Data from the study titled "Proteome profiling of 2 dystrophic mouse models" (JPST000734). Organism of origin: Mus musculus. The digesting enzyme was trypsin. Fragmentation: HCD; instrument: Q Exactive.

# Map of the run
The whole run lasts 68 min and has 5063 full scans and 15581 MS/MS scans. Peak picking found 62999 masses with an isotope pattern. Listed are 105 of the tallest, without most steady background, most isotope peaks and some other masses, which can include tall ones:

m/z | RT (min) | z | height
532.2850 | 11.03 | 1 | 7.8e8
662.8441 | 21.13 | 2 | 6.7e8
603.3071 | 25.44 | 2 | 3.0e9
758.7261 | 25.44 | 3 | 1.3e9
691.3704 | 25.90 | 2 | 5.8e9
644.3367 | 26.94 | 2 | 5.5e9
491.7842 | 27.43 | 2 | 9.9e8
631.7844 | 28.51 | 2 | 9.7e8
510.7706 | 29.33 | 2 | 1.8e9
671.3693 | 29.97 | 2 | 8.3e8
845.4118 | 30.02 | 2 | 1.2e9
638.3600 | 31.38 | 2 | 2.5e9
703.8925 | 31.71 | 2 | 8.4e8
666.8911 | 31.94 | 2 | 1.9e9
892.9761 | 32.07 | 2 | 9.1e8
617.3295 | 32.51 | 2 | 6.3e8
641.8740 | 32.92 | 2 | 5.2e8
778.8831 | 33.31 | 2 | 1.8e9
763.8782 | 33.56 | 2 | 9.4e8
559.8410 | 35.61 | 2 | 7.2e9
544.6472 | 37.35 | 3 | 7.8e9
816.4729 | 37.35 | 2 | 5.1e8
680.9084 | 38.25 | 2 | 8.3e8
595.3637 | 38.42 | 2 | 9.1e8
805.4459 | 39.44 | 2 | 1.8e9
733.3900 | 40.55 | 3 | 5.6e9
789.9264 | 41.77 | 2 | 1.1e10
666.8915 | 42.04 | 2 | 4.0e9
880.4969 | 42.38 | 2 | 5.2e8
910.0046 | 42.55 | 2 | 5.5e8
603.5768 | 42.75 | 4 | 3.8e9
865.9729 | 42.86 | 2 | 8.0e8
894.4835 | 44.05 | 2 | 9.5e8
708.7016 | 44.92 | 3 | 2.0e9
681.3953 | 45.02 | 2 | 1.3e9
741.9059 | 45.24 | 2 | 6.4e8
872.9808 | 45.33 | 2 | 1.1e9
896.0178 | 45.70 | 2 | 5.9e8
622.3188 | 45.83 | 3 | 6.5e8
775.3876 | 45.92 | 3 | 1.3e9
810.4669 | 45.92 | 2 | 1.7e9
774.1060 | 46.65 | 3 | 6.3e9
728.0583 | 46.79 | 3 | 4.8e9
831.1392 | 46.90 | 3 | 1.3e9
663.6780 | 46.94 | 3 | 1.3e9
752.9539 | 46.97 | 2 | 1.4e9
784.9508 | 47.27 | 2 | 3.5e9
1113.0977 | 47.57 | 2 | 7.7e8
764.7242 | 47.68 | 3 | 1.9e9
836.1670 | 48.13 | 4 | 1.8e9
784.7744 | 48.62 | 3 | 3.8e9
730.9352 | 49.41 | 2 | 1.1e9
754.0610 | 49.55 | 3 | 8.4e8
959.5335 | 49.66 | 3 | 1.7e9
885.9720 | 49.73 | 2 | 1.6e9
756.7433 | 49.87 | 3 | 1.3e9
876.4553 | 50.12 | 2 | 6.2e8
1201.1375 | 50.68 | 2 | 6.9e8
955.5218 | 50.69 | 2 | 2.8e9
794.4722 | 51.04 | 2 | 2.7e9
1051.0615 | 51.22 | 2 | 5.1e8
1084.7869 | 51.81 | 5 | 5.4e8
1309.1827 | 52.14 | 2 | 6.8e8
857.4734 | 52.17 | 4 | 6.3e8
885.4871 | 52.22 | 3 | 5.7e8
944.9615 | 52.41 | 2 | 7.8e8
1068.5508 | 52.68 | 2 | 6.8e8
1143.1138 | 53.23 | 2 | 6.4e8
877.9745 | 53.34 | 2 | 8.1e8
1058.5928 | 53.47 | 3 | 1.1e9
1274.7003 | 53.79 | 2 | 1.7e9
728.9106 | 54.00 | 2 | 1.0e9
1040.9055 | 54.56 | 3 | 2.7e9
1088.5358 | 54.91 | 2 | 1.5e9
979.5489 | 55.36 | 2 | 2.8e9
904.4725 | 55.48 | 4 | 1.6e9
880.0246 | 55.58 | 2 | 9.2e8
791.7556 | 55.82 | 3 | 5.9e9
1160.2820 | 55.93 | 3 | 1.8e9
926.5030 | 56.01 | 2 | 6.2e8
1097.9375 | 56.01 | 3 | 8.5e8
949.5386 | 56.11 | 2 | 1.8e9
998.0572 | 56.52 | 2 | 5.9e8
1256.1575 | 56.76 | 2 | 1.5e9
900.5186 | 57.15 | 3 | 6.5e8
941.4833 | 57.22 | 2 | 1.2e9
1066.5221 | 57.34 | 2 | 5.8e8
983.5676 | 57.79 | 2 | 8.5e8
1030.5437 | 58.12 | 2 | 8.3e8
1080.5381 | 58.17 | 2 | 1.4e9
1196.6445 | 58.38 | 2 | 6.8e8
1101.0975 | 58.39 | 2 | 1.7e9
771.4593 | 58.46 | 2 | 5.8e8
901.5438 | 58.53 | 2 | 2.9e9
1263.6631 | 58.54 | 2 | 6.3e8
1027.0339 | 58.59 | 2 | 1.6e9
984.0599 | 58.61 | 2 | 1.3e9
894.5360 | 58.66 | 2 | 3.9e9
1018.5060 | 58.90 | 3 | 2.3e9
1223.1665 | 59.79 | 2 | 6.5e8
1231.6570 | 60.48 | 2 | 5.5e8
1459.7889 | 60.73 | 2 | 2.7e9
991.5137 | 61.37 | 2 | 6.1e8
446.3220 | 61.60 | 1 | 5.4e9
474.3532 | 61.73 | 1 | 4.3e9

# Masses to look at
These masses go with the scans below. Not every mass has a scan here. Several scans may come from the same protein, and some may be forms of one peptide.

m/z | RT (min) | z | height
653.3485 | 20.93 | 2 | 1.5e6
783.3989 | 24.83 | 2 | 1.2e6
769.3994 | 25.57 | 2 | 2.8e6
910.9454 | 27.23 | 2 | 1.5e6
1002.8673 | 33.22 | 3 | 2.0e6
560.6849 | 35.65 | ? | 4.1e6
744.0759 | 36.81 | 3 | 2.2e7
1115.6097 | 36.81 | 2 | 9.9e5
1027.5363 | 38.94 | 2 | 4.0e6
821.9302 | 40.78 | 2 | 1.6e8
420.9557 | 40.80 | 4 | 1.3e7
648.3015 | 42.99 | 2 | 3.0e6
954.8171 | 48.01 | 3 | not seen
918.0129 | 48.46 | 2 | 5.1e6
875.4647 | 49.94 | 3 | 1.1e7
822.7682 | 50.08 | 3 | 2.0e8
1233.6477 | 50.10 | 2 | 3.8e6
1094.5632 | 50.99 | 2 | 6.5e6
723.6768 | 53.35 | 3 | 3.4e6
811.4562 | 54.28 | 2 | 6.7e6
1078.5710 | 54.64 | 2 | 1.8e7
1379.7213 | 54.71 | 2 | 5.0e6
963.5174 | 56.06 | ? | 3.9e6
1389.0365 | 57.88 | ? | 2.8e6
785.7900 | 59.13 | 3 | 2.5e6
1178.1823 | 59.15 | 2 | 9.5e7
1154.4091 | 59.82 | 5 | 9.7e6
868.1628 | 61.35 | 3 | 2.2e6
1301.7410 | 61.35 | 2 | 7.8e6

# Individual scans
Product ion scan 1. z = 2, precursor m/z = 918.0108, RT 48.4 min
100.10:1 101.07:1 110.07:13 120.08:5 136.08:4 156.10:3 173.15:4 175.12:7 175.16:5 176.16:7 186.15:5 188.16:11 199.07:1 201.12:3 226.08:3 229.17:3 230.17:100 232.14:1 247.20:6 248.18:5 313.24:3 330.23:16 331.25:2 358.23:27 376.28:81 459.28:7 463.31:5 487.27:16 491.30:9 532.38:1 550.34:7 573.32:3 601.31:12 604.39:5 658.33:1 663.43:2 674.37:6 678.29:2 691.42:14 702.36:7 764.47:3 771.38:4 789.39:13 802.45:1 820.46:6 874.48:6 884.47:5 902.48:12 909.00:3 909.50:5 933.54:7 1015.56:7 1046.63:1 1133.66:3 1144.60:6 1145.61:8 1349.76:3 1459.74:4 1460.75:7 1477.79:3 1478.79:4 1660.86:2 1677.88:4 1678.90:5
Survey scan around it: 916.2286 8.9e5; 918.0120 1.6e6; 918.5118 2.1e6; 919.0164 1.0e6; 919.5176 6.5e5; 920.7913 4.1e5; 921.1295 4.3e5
Marked peaks:
m/z 101.07: Q immonium
m/z 201.12: int SL
m/z 230.17: whole tag
m/z 330.23: a1+
m/z 358.23: b1+
m/z 376.28: y1+
m/z 459.28: a2+
m/z 487.27: b2+
m/z 491.30: y2+
m/z 573.32: a3+
m/z 601.31: b3+
m/z 604.39: y3+
m/z 674.37: a4+
m/z 691.42: y4+
m/z 702.36: b4+
m/z 771.38: b5-H2O+
m/z 789.39: b5+
m/z 802.45: y5-H2O+
m/z 820.46: y5+
m/z 874.48: a6+
m/z 884.47: b6-H2O+
m/z 902.48: b6+
m/z 909.00: prec-H2O++
m/z 909.50: prec-NH3++
m/z 933.54: y6+
m/z 1015.56: b7+
m/z 1046.63: y7+
m/z 1133.66: y8+
m/z 1144.60: b8+
m/z 1145.61: b8+ 13C
m/z 1459.74: b11+
m/z 1460.75: y11-NH3+
m/z 1477.79: y11+
m/z 1478.79: y11+ 13C
Best candidate: [TMT6plex]-QENTSLLESLDK[TMT6plex] [very strong, 99%]

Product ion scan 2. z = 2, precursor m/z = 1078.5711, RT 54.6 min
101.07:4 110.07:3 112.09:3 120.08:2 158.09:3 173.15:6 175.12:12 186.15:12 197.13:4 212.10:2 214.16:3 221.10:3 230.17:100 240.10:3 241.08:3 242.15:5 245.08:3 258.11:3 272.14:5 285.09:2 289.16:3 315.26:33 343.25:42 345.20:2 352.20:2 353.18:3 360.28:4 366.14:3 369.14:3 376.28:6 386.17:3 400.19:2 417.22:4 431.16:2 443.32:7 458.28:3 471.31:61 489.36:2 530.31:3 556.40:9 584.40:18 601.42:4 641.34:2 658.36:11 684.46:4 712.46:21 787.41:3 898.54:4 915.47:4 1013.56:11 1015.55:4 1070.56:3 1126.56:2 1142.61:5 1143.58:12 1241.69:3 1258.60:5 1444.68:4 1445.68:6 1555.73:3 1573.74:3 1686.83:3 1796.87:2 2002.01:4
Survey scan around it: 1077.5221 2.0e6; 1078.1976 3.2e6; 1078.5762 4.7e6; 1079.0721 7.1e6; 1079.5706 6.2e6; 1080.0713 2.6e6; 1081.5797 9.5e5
Marked peaks:
m/z 101.07: Q immonium
m/z 112.09: R-NH3 immonium
m/z 158.09: y1-NH3+
m/z 175.12: y1+
m/z 214.16: int QI-CO
m/z 230.17: whole tag
m/z 240.10: int QE-H2O
m/z 242.15: int QI
m/z 245.08: int DE
m/z 258.11: int QE
m/z 272.14: y2-NH3+
m/z 289.16: y2+
m/z 315.26: a1+
m/z 343.25: b1+
m/z 386.17: int QEQ
m/z 400.19: y3-NH3+
m/z 417.22: y3+
m/z 431.16: int WDE
m/z 443.32: a2+
m/z 471.31: b2+
m/z 530.31: y4+
m/z 556.40: a3+
m/z 584.40: b3+
m/z 641.34: y5-NH3+
m/z 658.36: y5+
m/z 684.46: a4+
m/z 712.46: b4+
m/z 787.41: y6+
m/z 898.54: b5+
m/z 915.47: y7+
m/z 1013.56: b6+
m/z 1126.56: y9-NH3+
m/z 1142.61: b7+
m/z 1143.58: y9+
m/z 1258.60: y10+
m/z 1444.68: y11+
m/z 1445.68: y11+ 13C
m/z 1555.73: y12-NH3+
m/z 1796.87: y14-NH3+
Best candidate: [TMT6plex]-IQIQWDEVQEQLQNR [very strong, 99%]

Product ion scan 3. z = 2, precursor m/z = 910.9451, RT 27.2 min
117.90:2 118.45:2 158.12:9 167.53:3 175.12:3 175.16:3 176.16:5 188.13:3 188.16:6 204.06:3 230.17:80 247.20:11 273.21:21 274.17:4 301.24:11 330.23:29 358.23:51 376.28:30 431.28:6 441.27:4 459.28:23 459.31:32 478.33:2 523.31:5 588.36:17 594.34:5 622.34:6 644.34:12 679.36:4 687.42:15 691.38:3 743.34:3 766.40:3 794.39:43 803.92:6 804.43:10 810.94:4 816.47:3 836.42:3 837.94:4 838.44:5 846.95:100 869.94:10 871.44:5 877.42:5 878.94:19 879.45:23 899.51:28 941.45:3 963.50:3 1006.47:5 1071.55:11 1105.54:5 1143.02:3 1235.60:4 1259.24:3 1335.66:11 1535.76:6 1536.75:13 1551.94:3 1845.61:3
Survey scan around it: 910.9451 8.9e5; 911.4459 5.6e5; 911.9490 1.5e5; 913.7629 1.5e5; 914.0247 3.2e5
Marked peaks:
m/z 230.17: whole tag
m/z 330.23: a1+
m/z 358.23: b1+
m/z 376.28: y1+
m/z 431.28: a2+
m/z 441.27: b2-H2O+
m/z 459.28: b2+
m/z 459.31: y2-CH4SO+
m/z 523.31: y2+
m/z 588.36: y3-CH4SO+
m/z 594.34: a3+
m/z 622.34: b3+
m/z 679.36: b4+
m/z 687.42: y4-CH4SO+
m/z 766.40: a5+
m/z 794.39: b5+
m/z 816.47: y5-CH4SO+
m/z 877.42: b6-CH4SO+
m/z 878.94: prec-CH4SO++
m/z 879.45: prec-CH4SO++ 13C
m/z 963.50: y6-CH4SO+
m/z 1006.47: b7-CH4SO+
m/z 1105.54: b8-CH4SO+
Best candidate: [TMT6plex]-QTYGDM[Oxidation]EVEM[Oxidation]K[TMT6plex] [moderate, 80%]

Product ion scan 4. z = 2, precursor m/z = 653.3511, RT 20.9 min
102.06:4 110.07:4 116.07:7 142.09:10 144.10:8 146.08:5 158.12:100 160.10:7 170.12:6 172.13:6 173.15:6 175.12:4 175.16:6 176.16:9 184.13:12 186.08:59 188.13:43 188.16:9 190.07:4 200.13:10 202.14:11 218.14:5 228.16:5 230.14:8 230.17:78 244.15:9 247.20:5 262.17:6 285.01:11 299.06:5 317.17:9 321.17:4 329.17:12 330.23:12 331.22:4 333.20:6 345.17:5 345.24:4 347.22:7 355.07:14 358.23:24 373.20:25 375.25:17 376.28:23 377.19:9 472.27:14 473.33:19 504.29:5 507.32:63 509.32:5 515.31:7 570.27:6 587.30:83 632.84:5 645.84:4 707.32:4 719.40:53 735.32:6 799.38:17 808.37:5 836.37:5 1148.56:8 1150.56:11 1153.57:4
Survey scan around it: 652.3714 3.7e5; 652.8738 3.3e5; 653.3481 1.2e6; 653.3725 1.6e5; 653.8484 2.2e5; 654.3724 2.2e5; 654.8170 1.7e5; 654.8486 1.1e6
Marked peaks:
m/z 230.17: whole tag
m/z 330.23: a1+
m/z 358.23: b1+
m/z 376.28: y1+
m/z 472.27: b2+
m/z 507.32: y2+
m/z 570.27: b3-NH3+
m/z 587.30: b3+
m/z 719.40: y4+
m/z 799.38: b5+
Best candidate: [TMT6plex]-QNDPDMK[TMT6plex] [strong, 95%]

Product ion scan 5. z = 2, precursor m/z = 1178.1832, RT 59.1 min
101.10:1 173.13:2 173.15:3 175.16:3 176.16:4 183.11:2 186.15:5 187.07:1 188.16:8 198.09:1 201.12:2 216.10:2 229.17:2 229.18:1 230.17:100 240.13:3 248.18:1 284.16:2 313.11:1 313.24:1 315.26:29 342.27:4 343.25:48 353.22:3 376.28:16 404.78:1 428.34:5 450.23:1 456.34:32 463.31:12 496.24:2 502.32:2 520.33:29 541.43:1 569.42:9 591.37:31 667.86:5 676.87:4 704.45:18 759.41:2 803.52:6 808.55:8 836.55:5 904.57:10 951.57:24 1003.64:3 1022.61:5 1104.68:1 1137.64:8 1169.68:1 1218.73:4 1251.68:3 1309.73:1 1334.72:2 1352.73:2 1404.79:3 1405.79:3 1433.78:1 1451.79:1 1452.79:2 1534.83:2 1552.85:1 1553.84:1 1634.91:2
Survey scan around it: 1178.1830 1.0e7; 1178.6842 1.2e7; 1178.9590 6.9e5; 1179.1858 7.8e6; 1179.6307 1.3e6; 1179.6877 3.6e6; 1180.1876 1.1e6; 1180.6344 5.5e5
Marked peaks:
m/z 173.13: int TV-CO
m/z 183.11: int TV-H2O
m/z 187.07: int DA
m/z 198.09: int NT-H2O
m/z 201.12: int TV
m/z 216.10: int NT
m/z 230.17: whole tag
m/z 315.26: a1+
m/z 343.25: b1+
m/z 376.28: y1+
m/z 428.34: a2+
m/z 456.34: b2+
m/z 463.31: y2+
m/z 502.32: y3-H2O+
m/z 520.33: y3+
m/z 541.43: a3+
m/z 569.42: b3+
m/z 591.37: y4+
m/z 704.45: y5+
m/z 803.52: y6+
m/z 808.55: a6+
m/z 836.55: b6+
m/z 904.57: y7+
m/z 951.57: b7+
m/z 1003.64: y8+
m/z 1022.61: b8+
m/z 1104.68: y9+
m/z 1137.64: b9+
m/z 1218.73: y10+
m/z 1251.68: b10+
m/z 1334.72: b11-H2O+
m/z 1352.73: b11+
m/z 1404.79: y12+
m/z 1405.79: y12+ 13C
m/z 1433.78: b12-H2O+
m/z 1451.79: b12+
m/z 1452.79: b12+ 13C
m/z 1534.83: b13-H2O+
m/z 1552.85: b13+
Best candidate: [TMT6plex]-IILD[Dehydrated]GLDADNTVTVIAGSK[TMT6plex] [strong, 85%]

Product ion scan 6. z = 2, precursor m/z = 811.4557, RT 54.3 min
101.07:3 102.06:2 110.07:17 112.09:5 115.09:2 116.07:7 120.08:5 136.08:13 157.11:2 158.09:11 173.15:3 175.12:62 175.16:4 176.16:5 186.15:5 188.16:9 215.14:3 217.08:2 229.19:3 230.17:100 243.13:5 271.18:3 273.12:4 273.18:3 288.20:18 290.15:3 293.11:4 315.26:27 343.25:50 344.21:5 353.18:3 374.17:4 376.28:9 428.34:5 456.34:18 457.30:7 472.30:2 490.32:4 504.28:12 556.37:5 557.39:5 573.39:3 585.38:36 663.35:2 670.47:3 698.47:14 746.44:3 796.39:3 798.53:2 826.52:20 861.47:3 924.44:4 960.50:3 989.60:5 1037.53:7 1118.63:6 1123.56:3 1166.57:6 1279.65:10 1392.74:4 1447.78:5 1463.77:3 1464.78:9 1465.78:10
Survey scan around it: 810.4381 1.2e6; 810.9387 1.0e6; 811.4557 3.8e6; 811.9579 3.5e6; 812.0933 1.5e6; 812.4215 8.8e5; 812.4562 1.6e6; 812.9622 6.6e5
Marked peaks:
m/z 101.07: Q immonium
m/z 102.06: E immonium
m/z 112.09: R-NH3 immonium
m/z 136.08: Y immonium
m/z 157.11: y1-H2O+
m/z 158.09: y1-NH3+
m/z 175.12: y1+
m/z 215.14: int LT
m/z 217.08: int TD
m/z 230.17: whole tag
m/z 243.13: int IE
m/z 273.12: y2-NH3+
m/z 290.15: y2+
m/z 293.11: int YE
m/z 315.26: a1+
m/z 343.25: b1+
m/z 374.17: y3-NH3+
m/z 428.34: a2+
m/z 456.34: b2+
m/z 504.28: y4+
m/z 557.39: a3+
m/z 585.38: b3+
m/z 670.47: a4+
m/z 698.47: b4+
m/z 796.39: y6+
m/z 798.53: a5+
m/z 826.52: b5+
m/z 924.44: y7+
m/z 989.60: b6+
m/z 1037.53: y8+
m/z 1118.63: b7+
m/z 1166.57: y9+
m/z 1279.65: y10+
m/z 1447.78: b10+
Best candidate: [TMT6plex]-LIEIQYELTDR [very strong, 99%]

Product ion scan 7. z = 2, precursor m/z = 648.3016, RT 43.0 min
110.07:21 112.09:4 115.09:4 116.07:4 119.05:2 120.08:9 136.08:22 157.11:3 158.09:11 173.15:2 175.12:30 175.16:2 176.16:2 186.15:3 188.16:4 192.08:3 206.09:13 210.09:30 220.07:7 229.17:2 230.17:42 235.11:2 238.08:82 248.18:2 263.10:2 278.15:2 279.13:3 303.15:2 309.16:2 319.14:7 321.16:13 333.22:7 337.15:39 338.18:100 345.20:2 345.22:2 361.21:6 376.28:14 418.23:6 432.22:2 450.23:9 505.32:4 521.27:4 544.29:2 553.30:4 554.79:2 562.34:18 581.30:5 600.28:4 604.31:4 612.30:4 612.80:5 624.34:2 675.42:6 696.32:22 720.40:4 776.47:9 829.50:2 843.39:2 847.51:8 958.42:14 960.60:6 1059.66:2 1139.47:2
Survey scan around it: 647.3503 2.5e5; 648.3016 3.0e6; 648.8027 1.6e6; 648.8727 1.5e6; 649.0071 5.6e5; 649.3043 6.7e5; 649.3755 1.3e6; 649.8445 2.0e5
Marked peaks:
m/z 112.09: R-NH3 immonium
m/z 120.08: F immonium
m/z 136.08: Y immonium
m/z 157.11: y1-H2O+
m/z 158.09: y1-NH3+
m/z 175.12: y1+
m/z 230.17: whole tag
m/z 321.16: y2-NH3+
m/z 333.22: a1+
m/z 338.18: y2+
m/z 361.21: b1+
m/z 418.23: b2+
m/z 553.30: a3+
m/z 581.30: b3+
m/z 600.28: y4+
m/z 696.32: b4+
m/z 843.39: b5+
m/z 958.42: b6+
Best candidate: [TMT6plex]-MGYDFDYR [very strong, 99%]

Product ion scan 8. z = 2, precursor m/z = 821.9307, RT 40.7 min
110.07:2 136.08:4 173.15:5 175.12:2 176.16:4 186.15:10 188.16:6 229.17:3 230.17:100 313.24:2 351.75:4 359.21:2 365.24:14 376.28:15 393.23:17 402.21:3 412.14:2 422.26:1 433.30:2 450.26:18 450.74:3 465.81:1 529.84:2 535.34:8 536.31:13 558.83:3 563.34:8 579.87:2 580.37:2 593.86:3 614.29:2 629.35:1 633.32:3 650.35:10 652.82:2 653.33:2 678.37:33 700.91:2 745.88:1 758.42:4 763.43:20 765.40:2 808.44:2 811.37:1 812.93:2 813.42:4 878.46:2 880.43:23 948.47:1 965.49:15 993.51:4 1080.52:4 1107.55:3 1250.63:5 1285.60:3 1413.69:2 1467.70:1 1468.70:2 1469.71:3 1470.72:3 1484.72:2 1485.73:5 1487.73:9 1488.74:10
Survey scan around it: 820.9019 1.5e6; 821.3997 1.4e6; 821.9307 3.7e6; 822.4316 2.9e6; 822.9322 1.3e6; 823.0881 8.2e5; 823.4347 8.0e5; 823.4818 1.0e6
Marked peaks:
m/z 136.08: Y immonium
m/z 230.17: whole tag
m/z 365.24: a1+
m/z 376.28: y1+
m/z 393.23: b1+
m/z 422.26: a2+
m/z 450.26: b2+
m/z 535.34: a3+
m/z 536.31: y2+
m/z 563.34: b3+
m/z 633.32: y3-NH3+
m/z 650.35: y3+
m/z 678.37: b4+
m/z 763.43: y4+
m/z 765.40: b5+
m/z 812.93: prec-H2O++
m/z 813.42: prec-NH3++
m/z 878.46: y5+
m/z 880.43: b6+
m/z 948.47: y6-NH3+
m/z 965.49: y6+
m/z 993.51: b7+
m/z 1080.52: y7+
m/z 1107.55: b8+
m/z 1250.63: y9+
Best candidate: [TMT6plex]-YGLDSDLNC[Carbamidomethyl]K[TMT6plex] [very strong, 99%]

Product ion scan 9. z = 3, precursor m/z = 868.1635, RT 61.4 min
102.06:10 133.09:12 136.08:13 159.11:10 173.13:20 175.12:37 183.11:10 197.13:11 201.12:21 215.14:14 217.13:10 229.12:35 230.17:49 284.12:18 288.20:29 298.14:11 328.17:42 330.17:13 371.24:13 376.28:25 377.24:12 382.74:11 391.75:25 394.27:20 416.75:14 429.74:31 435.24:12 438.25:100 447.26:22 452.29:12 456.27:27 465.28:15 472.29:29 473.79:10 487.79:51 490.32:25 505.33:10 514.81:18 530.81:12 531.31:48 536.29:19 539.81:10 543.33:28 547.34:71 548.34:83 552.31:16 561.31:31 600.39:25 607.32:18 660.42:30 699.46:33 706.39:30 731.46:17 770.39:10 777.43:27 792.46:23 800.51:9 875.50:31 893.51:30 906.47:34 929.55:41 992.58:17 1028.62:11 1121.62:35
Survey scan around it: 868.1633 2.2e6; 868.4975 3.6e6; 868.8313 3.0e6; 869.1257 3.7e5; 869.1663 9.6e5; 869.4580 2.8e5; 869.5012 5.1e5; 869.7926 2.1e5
Marked peaks:
m/z 102.06: E immonium
m/z 230.17: whole tag
m/z 330.17: int VTE
m/z 376.28: y1+
m/z 490.32: y2+
m/z 547.34: y3+
m/z 600.39: b4+
m/z 660.42: y4+
m/z 699.46: b5+
m/z 731.46: y5+
m/z 800.51: b6+
m/z 929.55: b7+
m/z 1028.62: b8+
m/z 1121.62: y20-H2O++
Best candidate: [TMT6plex]-ISGLVTEVESLTDAVQALGNK[TMT6plex] [very strong, 99%]

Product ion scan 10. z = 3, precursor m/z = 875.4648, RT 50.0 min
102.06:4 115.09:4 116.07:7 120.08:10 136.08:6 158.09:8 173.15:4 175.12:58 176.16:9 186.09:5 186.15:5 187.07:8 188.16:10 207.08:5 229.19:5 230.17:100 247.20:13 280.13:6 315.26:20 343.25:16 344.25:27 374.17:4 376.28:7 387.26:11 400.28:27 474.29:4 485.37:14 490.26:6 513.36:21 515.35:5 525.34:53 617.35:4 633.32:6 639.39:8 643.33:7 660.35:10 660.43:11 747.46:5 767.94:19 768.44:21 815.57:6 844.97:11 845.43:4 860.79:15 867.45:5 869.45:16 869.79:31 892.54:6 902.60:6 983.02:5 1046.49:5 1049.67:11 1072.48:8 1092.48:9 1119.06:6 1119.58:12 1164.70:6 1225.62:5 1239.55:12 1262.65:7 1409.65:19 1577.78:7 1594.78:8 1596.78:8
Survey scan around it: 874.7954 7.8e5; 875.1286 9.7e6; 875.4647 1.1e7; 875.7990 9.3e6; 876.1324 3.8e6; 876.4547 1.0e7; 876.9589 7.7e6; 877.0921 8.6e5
Marked peaks:
m/z 102.06: E immonium
m/z 120.08: F immonium
m/z 158.09: y1-NH3+
m/z 175.12: y1+
m/z 230.17: whole tag
m/z 515.35: y2-NH3+
m/z 525.34: y7++
m/z 639.39: y9++
m/z 767.94: y12++
m/z 768.44: y12++ 13C
m/z 815.57: y5+
m/z 845.43: b6+
m/z 869.45: prec-NH3+++
m/z 869.79: prec-NH3+++ 13C
m/z 902.60: y6+
m/z 1049.67: y7+
m/z 1072.48: b8-NH3+
m/z 1164.70: y8+
Best candidate: [TMT6plex]-RSGEGQ[Deamidated]EDAGELDFSGLLK[TMT6plex]R isolated at M+1 [strong, 85%]

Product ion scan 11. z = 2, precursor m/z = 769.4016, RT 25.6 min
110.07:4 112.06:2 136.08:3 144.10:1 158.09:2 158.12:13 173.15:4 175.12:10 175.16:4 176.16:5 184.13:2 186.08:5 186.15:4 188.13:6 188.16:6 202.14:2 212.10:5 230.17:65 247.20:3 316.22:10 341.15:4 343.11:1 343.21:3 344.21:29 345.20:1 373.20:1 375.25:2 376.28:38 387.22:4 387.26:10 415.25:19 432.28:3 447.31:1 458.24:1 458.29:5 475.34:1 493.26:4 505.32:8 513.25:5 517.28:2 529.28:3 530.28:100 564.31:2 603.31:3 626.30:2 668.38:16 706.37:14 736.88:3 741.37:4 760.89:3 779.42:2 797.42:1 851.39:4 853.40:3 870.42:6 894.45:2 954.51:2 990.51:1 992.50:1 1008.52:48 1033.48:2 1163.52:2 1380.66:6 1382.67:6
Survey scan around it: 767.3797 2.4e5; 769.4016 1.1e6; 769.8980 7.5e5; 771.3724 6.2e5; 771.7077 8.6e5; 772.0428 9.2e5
Marked peaks:
m/z 136.08: Y immonium
m/z 212.10: int PN
m/z 230.17: whole tag
m/z 316.22: a1+
m/z 341.15: int PNE
m/z 344.21: b1+
m/z 376.28: y1+
m/z 387.26: a2+
m/z 415.25: b2+
m/z 505.32: y2+
m/z 513.25: b3-NH3+
m/z 530.28: b3+
m/z 668.38: y3+
m/z 741.37: b5+
m/z 760.89: prec-NH3++
m/z 779.42: y4-H2O+
m/z 797.42: y4+
m/z 870.42: b6+
m/z 894.45: y5-NH3+
m/z 990.51: y6-H2O+
m/z 1008.52: y6+
m/z 1033.48: b7+
Best candidate: [TMT6plex]-NAN[Deamidated]PNEYEK[TMT6plex] [very strong, 99%]

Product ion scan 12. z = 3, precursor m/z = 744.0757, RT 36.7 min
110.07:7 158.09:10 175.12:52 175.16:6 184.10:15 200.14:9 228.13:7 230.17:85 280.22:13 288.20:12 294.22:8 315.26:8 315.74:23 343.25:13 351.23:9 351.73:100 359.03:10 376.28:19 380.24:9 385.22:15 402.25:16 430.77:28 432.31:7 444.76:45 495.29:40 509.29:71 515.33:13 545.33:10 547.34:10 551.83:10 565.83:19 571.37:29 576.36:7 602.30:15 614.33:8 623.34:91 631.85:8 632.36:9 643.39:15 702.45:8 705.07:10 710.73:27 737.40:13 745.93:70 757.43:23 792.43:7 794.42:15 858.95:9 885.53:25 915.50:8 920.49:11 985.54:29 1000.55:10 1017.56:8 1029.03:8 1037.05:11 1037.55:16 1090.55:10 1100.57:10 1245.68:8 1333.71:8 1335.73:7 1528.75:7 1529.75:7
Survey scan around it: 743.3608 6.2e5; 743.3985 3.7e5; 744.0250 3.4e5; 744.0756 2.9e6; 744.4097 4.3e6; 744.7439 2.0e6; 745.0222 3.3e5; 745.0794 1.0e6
Marked peaks:
m/z 158.09: y1-NH3+
m/z 175.12: y1+
m/z 200.14: int IN-CO
m/z 228.13: int IN
m/z 230.17: whole tag
m/z 288.20: y2+
m/z 294.22: b1++
m/z 351.73: b2++
m/z 380.24: b3++
m/z 385.22: y3-NH3+
m/z 402.25: y3+
m/z 444.76: b4++
m/z 509.29: b5++
m/z 515.33: y4+
m/z 565.83: b6++
m/z 614.33: b7-H2O++
m/z 623.34: b7++
m/z 643.39: y5+
m/z 702.45: b2+
m/z 737.40: b8++
m/z 757.43: y6+
m/z 794.42: b9++
m/z 985.54: y7+
m/z 1017.56: b5+
m/z 1100.57: y8+
m/z 1245.68: b7+
m/z 1528.75: y12+
m/z 1529.75: y12+ 13C
Best candidate: [TMT6plex]-K[TMT6plex]DGEEIDK[Succinyl]NQINIR [strong, 90%]

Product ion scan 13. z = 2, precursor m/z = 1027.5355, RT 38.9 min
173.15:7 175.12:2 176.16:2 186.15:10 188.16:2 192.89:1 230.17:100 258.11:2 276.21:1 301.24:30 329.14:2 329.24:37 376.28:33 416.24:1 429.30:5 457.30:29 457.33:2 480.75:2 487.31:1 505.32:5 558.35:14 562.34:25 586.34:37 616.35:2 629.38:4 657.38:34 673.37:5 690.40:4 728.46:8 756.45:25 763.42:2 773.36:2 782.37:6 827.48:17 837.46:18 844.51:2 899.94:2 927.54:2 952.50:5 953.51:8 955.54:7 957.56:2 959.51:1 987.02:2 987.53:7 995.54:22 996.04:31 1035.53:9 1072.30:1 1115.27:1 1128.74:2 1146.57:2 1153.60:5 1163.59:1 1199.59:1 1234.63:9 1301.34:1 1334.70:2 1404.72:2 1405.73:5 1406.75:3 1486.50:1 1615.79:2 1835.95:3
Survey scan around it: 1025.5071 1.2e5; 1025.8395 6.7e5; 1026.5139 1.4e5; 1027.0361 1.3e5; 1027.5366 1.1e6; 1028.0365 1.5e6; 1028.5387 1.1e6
Marked peaks:
m/z 230.17: whole tag
m/z 258.11: int QE
m/z 301.24: a1+
m/z 329.14: int QEA
m/z 329.24: b1+
m/z 376.28: y1+
m/z 429.30: a2+
m/z 457.30: b2+
m/z 487.31: y2-H2O+
m/z 505.32: y2+
m/z 558.35: a3+
m/z 562.34: y3+
m/z 586.34: b3+
m/z 629.38: a4+
m/z 657.38: b4+
m/z 673.37: y4-NH3+
m/z 690.40: y4+
m/z 728.46: a5+
m/z 756.45: b5+
m/z 827.48: b6+
m/z 837.46: y5+
m/z 927.54: a7+
m/z 952.50: y6+
m/z 955.54: b7+
m/z 995.54: prec-CH4SO++
m/z 996.04: prec-CH4SO++ 13C
m/z 1035.53: y7-CH4SO+
m/z 1163.59: y8-CH4SO+
m/z 1199.59: b9-H2O+
m/z 1234.63: y9-CH4SO+
Best candidate: [TMT6plex]-VQEAVAQM[Oxidation]DFQGEK[TMT6plex] [very strong, 99%]

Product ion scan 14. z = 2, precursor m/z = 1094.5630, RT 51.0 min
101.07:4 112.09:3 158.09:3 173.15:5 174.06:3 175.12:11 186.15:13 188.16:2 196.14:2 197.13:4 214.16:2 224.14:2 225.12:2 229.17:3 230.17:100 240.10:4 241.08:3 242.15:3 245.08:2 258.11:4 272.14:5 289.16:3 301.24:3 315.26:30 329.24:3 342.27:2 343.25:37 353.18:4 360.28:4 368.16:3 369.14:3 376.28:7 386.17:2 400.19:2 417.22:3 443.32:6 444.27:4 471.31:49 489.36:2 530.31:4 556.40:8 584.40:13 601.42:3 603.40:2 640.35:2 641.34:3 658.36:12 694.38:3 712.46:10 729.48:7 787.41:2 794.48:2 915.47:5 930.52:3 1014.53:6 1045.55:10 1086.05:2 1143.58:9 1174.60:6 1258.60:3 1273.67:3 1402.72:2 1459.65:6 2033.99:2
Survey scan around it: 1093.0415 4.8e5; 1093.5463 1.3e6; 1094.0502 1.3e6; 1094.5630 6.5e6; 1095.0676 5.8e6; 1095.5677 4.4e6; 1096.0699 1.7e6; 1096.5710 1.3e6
Compared with scan 2, the neutral mass is about 31.98 Da heavier. Recurring here: that scan's y2+, y3+, y4+, y5+, y6+, y7+, y9+ and y10+. Shifted by that mass: scan 2's b5+ to 930.52, b6+ to 1045.55, b7+ to 1174.60.
Marked peaks:
m/z 101.07: Q immonium
m/z 112.09: R-NH3 immonium
m/z 158.09: y1-NH3+
m/z 175.12: y1+
m/z 214.16: int QI-CO
m/z 230.17: whole tag
m/z 240.10: int QE-H2O
m/z 242.15: int QI
m/z 245.08: int DE
m/z 258.11: int QE
m/z 272.14: y2-NH3+
m/z 289.16: y2+
m/z 315.26: a1+
m/z 343.25: b1+
m/z 368.16: int QEQ-H2O
m/z 386.17: int QEQ
m/z 400.19: y3-NH3+
m/z 417.22: y3+
m/z 443.32: a2+
m/z 471.31: b2+
m/z 530.31: y4+
m/z 556.40: a3+
m/z 584.40: b3+
m/z 641.34: y5-NH3+
m/z 658.36: y5+
m/z 712.46: b4+
m/z 787.41: y6+
m/z 915.47: y7+
m/z 930.52: b5+
m/z 1014.53: y8+
m/z 1045.55: b6+
m/z 1086.05: prec-NH3++
m/z 1143.58: y9+
m/z 1174.60: b7+
m/z 1258.60: y10+
m/z 1273.67: b8+
m/z 1459.65: y11-NH3+
Best candidate: [TMT6plex]-IQIQW[Dioxidation]DEVQEQLQNR [strong, 90%]

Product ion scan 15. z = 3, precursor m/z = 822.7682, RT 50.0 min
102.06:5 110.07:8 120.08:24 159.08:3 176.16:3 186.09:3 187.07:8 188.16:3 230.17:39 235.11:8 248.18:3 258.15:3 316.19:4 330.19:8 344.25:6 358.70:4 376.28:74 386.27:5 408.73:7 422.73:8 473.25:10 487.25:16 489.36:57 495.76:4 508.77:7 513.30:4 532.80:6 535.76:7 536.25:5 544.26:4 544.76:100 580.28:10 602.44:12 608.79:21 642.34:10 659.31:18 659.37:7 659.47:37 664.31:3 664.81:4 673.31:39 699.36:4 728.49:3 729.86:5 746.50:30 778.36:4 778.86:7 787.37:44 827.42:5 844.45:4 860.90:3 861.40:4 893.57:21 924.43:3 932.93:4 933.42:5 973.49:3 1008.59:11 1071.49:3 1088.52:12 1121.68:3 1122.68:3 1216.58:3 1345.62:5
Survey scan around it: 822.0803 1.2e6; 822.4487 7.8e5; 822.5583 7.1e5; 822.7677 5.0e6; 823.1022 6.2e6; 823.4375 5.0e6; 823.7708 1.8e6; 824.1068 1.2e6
Marked peaks:
m/z 102.06: E immonium
m/z 120.08: F immonium
m/z 159.08: int GE-CO
m/z 186.09: int GQ
m/z 187.07: int GE
m/z 230.17: whole tag
m/z 235.11: int FS
m/z 258.15: int SGL
m/z 330.19: b4++
m/z 358.70: b5++
m/z 376.28: y1+
m/z 386.27: b1+
m/z 422.73: b6++
m/z 487.25: b7++
m/z 489.36: y2+
m/z 513.30: b3-NH3+
m/z 535.76: b8-H2O++
m/z 536.25: b8-NH3++
m/z 544.76: b8++
m/z 580.28: b9++
m/z 602.44: y3+
m/z 608.79: b10++
m/z 642.34: b4-NH3+
m/z 659.37: b4+
m/z 659.47: y4+
m/z 664.31: b11-H2O++
m/z 664.81: b11-H2O++ 13C
m/z 673.31: b11++
m/z 699.36: b5-NH3+
m/z 728.49: y5-H2O+
m/z 729.86: b12++
m/z 746.50: y5+
m/z 778.36: b13-H2O++
m/z 778.86: b13-NH3++
m/z 787.37: b13++
m/z 827.42: b6-NH3+
m/z 844.45: b6+
m/z 860.90: b14++
m/z 861.40: b14++ 13C
m/z 893.57: y6+
m/z 932.93: b16++
m/z 933.42: b16++ 13C
m/z 973.49: b7+
m/z 1008.59: y7+
m/z 1071.49: b8-NH3+
m/z 1088.52: b8+
m/z 1121.68: y8+
m/z 1122.68: y8+ 13C
m/z 1216.58: b10+
m/z 1345.62: b11+
Best candidate: [TMT6plex]-RSGEGQEDAGELDFSGLLK[TMT6plex] [very strong, 99%]

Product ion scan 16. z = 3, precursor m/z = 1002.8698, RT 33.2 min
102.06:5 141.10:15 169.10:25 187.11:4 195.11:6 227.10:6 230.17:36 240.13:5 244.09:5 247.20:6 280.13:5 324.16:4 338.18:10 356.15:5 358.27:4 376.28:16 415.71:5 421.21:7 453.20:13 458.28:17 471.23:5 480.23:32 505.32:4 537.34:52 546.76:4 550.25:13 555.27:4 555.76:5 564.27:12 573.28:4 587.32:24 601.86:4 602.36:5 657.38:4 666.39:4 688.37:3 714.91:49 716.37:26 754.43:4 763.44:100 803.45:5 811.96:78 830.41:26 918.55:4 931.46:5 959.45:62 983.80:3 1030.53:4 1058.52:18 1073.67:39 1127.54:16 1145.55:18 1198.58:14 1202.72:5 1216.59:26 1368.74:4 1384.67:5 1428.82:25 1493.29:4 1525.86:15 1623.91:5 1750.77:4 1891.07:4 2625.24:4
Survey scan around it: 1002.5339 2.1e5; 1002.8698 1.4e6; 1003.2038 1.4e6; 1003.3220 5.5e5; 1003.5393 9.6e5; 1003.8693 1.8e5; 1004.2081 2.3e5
Marked peaks:
m/z 102.06: E immonium
m/z 141.10: int AP-CO
m/z 169.10: int AP
m/z 187.11: int VS
m/z 195.11: int PP
m/z 227.10: int PE
m/z 230.17: whole tag
m/z 240.13: int APA
m/z 244.09: int EN
m/z 324.16: int PPE
m/z 356.15: int PEE
m/z 358.27: y1-H2O+
m/z 376.28: y1+
m/z 415.71: b4++
m/z 421.21: int PPPE
m/z 453.20: int PPEE
m/z 458.28: b1+
m/z 471.23: b5-H2O++
m/z 480.23: b5++
m/z 505.32: y2+
m/z 537.34: y5++
m/z 550.25: int PPPEE
m/z 564.27: b7-H2O++
m/z 573.28: b7++
m/z 587.32: b2+
m/z 601.86: y6++
m/z 602.36: y6++ 13C
m/z 657.38: y7-H2O++
m/z 666.39: y7++
m/z 688.37: a3+
m/z 714.91: y8++
m/z 716.37: b3+
m/z 754.43: y9-H2O++
m/z 763.44: y9++
m/z 803.45: y10-NH3++
m/z 811.96: y10++
m/z 830.41: b4+
m/z 931.46: a5+
m/z 959.45: b5+
m/z 1030.53: a6+
m/z 1058.52: b6+
m/z 1073.67: y5+
m/z 1127.54: b7-H2O+
m/z 1145.55: b7+
m/z 1198.58: b8-H2O+
m/z 1202.72: y6+
m/z 1216.59: b8+
m/z 1384.67: b10+
m/z 1428.82: y8+
m/z 1525.86: y9+
Best candidate: [TMT6plex]-K[Succinyl]EENEVSAPAPPPEEPNK[TMT6plex]EK[TMT6plex] [strong, 90%]

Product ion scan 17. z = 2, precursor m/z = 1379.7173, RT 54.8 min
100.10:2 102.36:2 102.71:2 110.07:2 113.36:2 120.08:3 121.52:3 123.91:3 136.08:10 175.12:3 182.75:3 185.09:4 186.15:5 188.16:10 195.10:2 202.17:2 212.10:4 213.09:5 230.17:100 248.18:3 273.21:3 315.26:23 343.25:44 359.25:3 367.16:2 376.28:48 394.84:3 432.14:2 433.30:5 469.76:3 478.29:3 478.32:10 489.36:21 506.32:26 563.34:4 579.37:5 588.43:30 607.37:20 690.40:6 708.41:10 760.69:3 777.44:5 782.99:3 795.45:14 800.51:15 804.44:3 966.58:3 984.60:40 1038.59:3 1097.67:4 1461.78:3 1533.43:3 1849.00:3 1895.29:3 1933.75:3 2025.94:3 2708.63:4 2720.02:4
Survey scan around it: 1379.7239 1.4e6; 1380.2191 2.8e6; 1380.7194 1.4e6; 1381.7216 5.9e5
Marked peaks:
m/z 136.08: Y immonium
m/z 185.09: int SP
m/z 212.10: int PN
m/z 213.09: int PD
m/z 230.17: whole tag
m/z 315.26: a1+
m/z 343.25: b1+
m/z 359.25: y1-NH3+
m/z 376.28: y1+
m/z 478.32: a2+
m/z 489.36: y2+
m/z 506.32: b2+
m/z 579.37: a3+
m/z 588.43: y3+
m/z 607.37: b3+
m/z 690.40: b4-H2O+
m/z 708.41: b4+
m/z 777.44: b5-H2O+
m/z 795.45: b5+
m/z 800.51: y5+
m/z 966.58: y7-H2O+
m/z 984.60: y7+
m/z 1097.67: y8+
Best candidate: [TMT6plex]-LYTTSPNM[Oxidation]EESYLPSPDVLK[TMT6plex] [very strong, 99%]

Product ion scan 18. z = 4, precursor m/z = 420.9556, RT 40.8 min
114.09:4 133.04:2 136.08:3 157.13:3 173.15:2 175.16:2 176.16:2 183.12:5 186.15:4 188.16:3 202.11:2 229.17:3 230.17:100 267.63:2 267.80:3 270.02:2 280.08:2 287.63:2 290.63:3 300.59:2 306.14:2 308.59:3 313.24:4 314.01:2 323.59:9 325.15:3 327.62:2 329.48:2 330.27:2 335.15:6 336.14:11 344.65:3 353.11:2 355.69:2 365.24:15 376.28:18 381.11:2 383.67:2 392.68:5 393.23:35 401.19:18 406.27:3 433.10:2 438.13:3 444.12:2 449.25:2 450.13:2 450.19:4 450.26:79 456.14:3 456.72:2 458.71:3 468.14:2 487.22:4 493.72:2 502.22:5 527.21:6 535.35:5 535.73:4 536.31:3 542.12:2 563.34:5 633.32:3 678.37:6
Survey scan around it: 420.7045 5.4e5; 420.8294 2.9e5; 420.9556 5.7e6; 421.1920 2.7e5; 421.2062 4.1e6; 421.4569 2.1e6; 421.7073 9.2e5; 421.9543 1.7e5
Marked peaks: none
Best candidate: no reliable match

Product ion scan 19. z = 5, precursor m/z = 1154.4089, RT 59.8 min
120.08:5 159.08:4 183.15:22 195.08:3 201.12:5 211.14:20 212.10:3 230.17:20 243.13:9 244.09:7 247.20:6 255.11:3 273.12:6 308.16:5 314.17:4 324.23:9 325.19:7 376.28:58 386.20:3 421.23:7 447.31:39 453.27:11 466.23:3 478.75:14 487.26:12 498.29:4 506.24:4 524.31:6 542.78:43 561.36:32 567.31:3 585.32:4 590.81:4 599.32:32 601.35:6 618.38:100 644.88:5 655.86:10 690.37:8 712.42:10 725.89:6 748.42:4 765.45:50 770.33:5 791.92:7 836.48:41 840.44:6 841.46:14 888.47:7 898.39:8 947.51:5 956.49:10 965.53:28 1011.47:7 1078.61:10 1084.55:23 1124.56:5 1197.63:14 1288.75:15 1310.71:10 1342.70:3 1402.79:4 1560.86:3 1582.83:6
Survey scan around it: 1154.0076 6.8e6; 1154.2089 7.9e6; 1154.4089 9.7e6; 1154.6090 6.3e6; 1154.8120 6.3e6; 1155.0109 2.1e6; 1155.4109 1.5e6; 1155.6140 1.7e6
Marked peaks: none
Best candidate: no confident match

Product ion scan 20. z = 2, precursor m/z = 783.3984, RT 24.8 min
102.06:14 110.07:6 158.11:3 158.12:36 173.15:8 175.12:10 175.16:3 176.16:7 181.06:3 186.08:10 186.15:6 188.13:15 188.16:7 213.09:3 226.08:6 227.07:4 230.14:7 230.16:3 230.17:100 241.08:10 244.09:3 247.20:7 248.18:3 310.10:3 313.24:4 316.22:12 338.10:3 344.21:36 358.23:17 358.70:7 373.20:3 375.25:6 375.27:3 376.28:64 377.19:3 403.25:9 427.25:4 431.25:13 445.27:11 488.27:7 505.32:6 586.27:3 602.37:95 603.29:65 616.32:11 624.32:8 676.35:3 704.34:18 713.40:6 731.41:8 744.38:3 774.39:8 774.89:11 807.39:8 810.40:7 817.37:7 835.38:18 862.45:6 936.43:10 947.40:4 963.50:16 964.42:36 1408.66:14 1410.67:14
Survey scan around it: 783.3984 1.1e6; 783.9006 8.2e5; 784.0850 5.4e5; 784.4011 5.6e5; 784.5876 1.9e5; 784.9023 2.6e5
Marked peaks:
m/z 102.06: E immonium
m/z 230.17: whole tag
m/z 316.22: a1+
m/z 344.21: b1+
m/z 376.28: y1+
m/z 403.25: a2+
m/z 431.25: b2+
m/z 488.27: b3+
m/z 505.32: y2+
m/z 586.27: b4-NH3+
m/z 602.37: y3+
m/z 603.29: b4+
m/z 676.35: a5+
m/z 704.34: b5+
m/z 713.40: y4-H2O+
m/z 731.41: y4+
m/z 774.39: prec-H2O++
m/z 774.89: prec-NH3++
m/z 807.39: a6+
m/z 817.37: b6-H2O+
m/z 835.38: b6+
m/z 862.45: y5+
m/z 936.43: a7+
m/z 947.40: b7-NH3+
m/z 963.50: y6+
m/z 964.42: b7+
Best candidate: [TMT6plex]-NSGDTMEPEK[TMT6plex] [very strong, 99%]

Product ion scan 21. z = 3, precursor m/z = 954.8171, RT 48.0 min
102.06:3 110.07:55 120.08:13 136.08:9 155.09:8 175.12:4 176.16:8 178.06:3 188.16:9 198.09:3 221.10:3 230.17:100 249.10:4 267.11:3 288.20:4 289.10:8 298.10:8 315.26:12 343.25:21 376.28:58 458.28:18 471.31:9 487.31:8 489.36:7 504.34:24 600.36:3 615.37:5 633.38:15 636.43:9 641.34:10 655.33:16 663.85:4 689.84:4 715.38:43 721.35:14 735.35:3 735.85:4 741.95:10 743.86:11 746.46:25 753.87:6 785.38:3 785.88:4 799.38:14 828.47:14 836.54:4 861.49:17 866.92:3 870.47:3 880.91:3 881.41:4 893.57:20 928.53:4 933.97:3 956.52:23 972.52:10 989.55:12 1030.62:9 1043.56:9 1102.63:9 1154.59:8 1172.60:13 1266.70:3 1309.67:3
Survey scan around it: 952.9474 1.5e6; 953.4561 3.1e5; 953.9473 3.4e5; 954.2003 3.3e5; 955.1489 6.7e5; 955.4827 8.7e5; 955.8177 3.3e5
Marked peaks:
m/z 102.06: E immonium
m/z 110.07: H immonium
m/z 136.08: Y immonium
m/z 230.17: whole tag
m/z 249.10: int EH-H2O
m/z 267.11: int EH
m/z 289.10: int C[Carbamidomethyl]Q
m/z 298.10: int HC[Carbamidomethyl]
m/z 315.26: a1+
m/z 343.25: b1+
m/z 376.28: y1+
m/z 471.31: b2+
m/z 487.31: y2-NH3+
m/z 504.34: y2+
m/z 600.36: b3+
m/z 615.37: y3-H2O+
m/z 633.38: y3+
m/z 655.33: b9++
m/z 715.38: b4+
m/z 735.35: b10++
m/z 735.85: b10++ 13C
m/z 746.46: y4+
m/z 799.38: b11++
m/z 828.47: b5+
m/z 861.49: y5+
m/z 880.91: b12++
m/z 881.41: b12++ 13C
m/z 928.53: a6+
m/z 956.52: b6+
m/z 972.52: y6-NH3+
m/z 989.55: y6+
m/z 1043.56: b7+
m/z 1102.63: y7+
m/z 1154.59: b8-H2O+
m/z 1172.60: b8+
m/z 1309.67: b9+
Best candidate: [TMT6plex]-LQEDLQSEHC[Carbamidomethyl]QYLQDLEQK[TMT6plex] [very strong, 99%]

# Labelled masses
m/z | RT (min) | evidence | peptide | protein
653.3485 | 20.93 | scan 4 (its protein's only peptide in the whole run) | [TMT6plex]-QNDPDMK[TMT6plex] | Lmod3 (rests on one peptide)
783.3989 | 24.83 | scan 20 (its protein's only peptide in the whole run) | [TMT6plex]-NSGDTMEPEK[TMT6plex] | Dnaaf5 (rests on one peptide)
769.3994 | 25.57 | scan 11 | [TMT6plex]-NAN[Deamidated]PNEYEK[TMT6plex] | Mybpc1
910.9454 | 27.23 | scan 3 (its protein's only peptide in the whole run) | [TMT6plex]-QTYGDM[Oxidation]EVEM[Oxidation]K[TMT6plex] (uncertain) | Ptprc, if the peptide is right (rests on one peptide)
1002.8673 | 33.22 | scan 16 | [TMT6plex]-K[Succinyl]EENEVSAPAPPPEEPNK[TMT6plex]EK[TMT6plex] | Mybpc1
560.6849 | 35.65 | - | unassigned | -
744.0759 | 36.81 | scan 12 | [TMT6plex]-K[TMT6plex]DGEEIDK[Succinyl]NQINIR | Mybpc1
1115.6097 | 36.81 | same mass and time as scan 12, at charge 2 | [TMT6plex]-K[TMT6plex]DGEEIDK[Succinyl]NQINIR | Mybpc1
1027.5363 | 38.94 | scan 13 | [TMT6plex]-VQEAVAQM[Oxidation]DFQGEK[TMT6plex] | Dmd
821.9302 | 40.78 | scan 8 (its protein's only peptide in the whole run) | [TMT6plex]-YGLDSDLNC[Carbamidomethyl]K[TMT6plex] | Serpinf1 (rests on one peptide)
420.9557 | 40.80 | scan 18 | unassigned | -
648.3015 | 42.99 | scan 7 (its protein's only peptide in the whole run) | [TMT6plex]-MGYDFDYR | Adcy9 (rests on one peptide)
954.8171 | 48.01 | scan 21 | [TMT6plex]-LQEDLQSEHC[Carbamidomethyl]QYLQDLEQK[TMT6plex] | Pcnt
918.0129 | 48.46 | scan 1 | [TMT6plex]-QENTSLLESLDK[TMT6plex] | Pcnt
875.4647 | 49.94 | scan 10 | [TMT6plex]-RSGEGQ[Deamidated]EDAGELDFSGLLK[TMT6plex]R isolated at M+1 | Mybpc1
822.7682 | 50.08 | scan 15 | [TMT6plex]-RSGEGQEDAGELDFSGLLK[TMT6plex] | Mybpc1
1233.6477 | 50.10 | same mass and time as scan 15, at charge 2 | [TMT6plex]-RSGEGQEDAGELDFSGLLK[TMT6plex] | Mybpc1
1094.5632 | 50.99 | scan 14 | [TMT6plex]-IQIQW[Dioxidation]DEVQEQLQNR | Dmd
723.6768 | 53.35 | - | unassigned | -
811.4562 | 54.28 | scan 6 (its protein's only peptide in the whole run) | [TMT6plex]-LIEIQYELTDR | Git2 (rests on one peptide)
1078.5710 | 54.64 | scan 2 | [TMT6plex]-IQIQWDEVQEQLQNR | Dmd
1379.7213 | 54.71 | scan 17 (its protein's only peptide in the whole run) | [TMT6plex]-LYTTSPNM[Oxidation]EESYLPSPDVLK[TMT6plex] | Plcl2 (rests on one peptide)
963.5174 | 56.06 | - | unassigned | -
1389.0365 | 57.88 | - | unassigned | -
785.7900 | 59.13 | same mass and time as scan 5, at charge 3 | [TMT6plex]-IILD[Dehydrated]GLDADNTVTVIAGSK[TMT6plex] | Mybpc1
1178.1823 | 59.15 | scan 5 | [TMT6plex]-IILD[Dehydrated]GLDADNTVTVIAGSK[TMT6plex] | Mybpc1
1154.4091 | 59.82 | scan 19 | unassigned | -
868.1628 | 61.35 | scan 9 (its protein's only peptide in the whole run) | [TMT6plex]-ISGLVTEVESLTDAVQALGNK[TMT6plex] | Ikbip (rests on one peptide)
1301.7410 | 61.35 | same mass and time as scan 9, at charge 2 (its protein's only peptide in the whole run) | [TMT6plex]-ISGLVTEVESLTDAVQALGNK[TMT6plex] | Ikbip (rests on one peptide)

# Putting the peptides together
- Scans 1 and 21: 2 peptides of Pericentrin (Pcnt, P48725). These scans cover residues 292-310 and 2259-2270 of its 2898 residues.
- Scans 2, 13 and 14: 2 peptides of Dystrophin (Dmd, P11531). These scans cover residues 2076-2089 and 2550-2564 of its 3678 residues.
- Scans 5, 10, 11, 12, 15 and 16: 6 peptides of Myosin-binding protein C, slow-type (Mybpc1, Q6P6L5). These scans cover residues 7-26, 178-197, 217-225, 525-543 and 858-871 of its 1124 residues.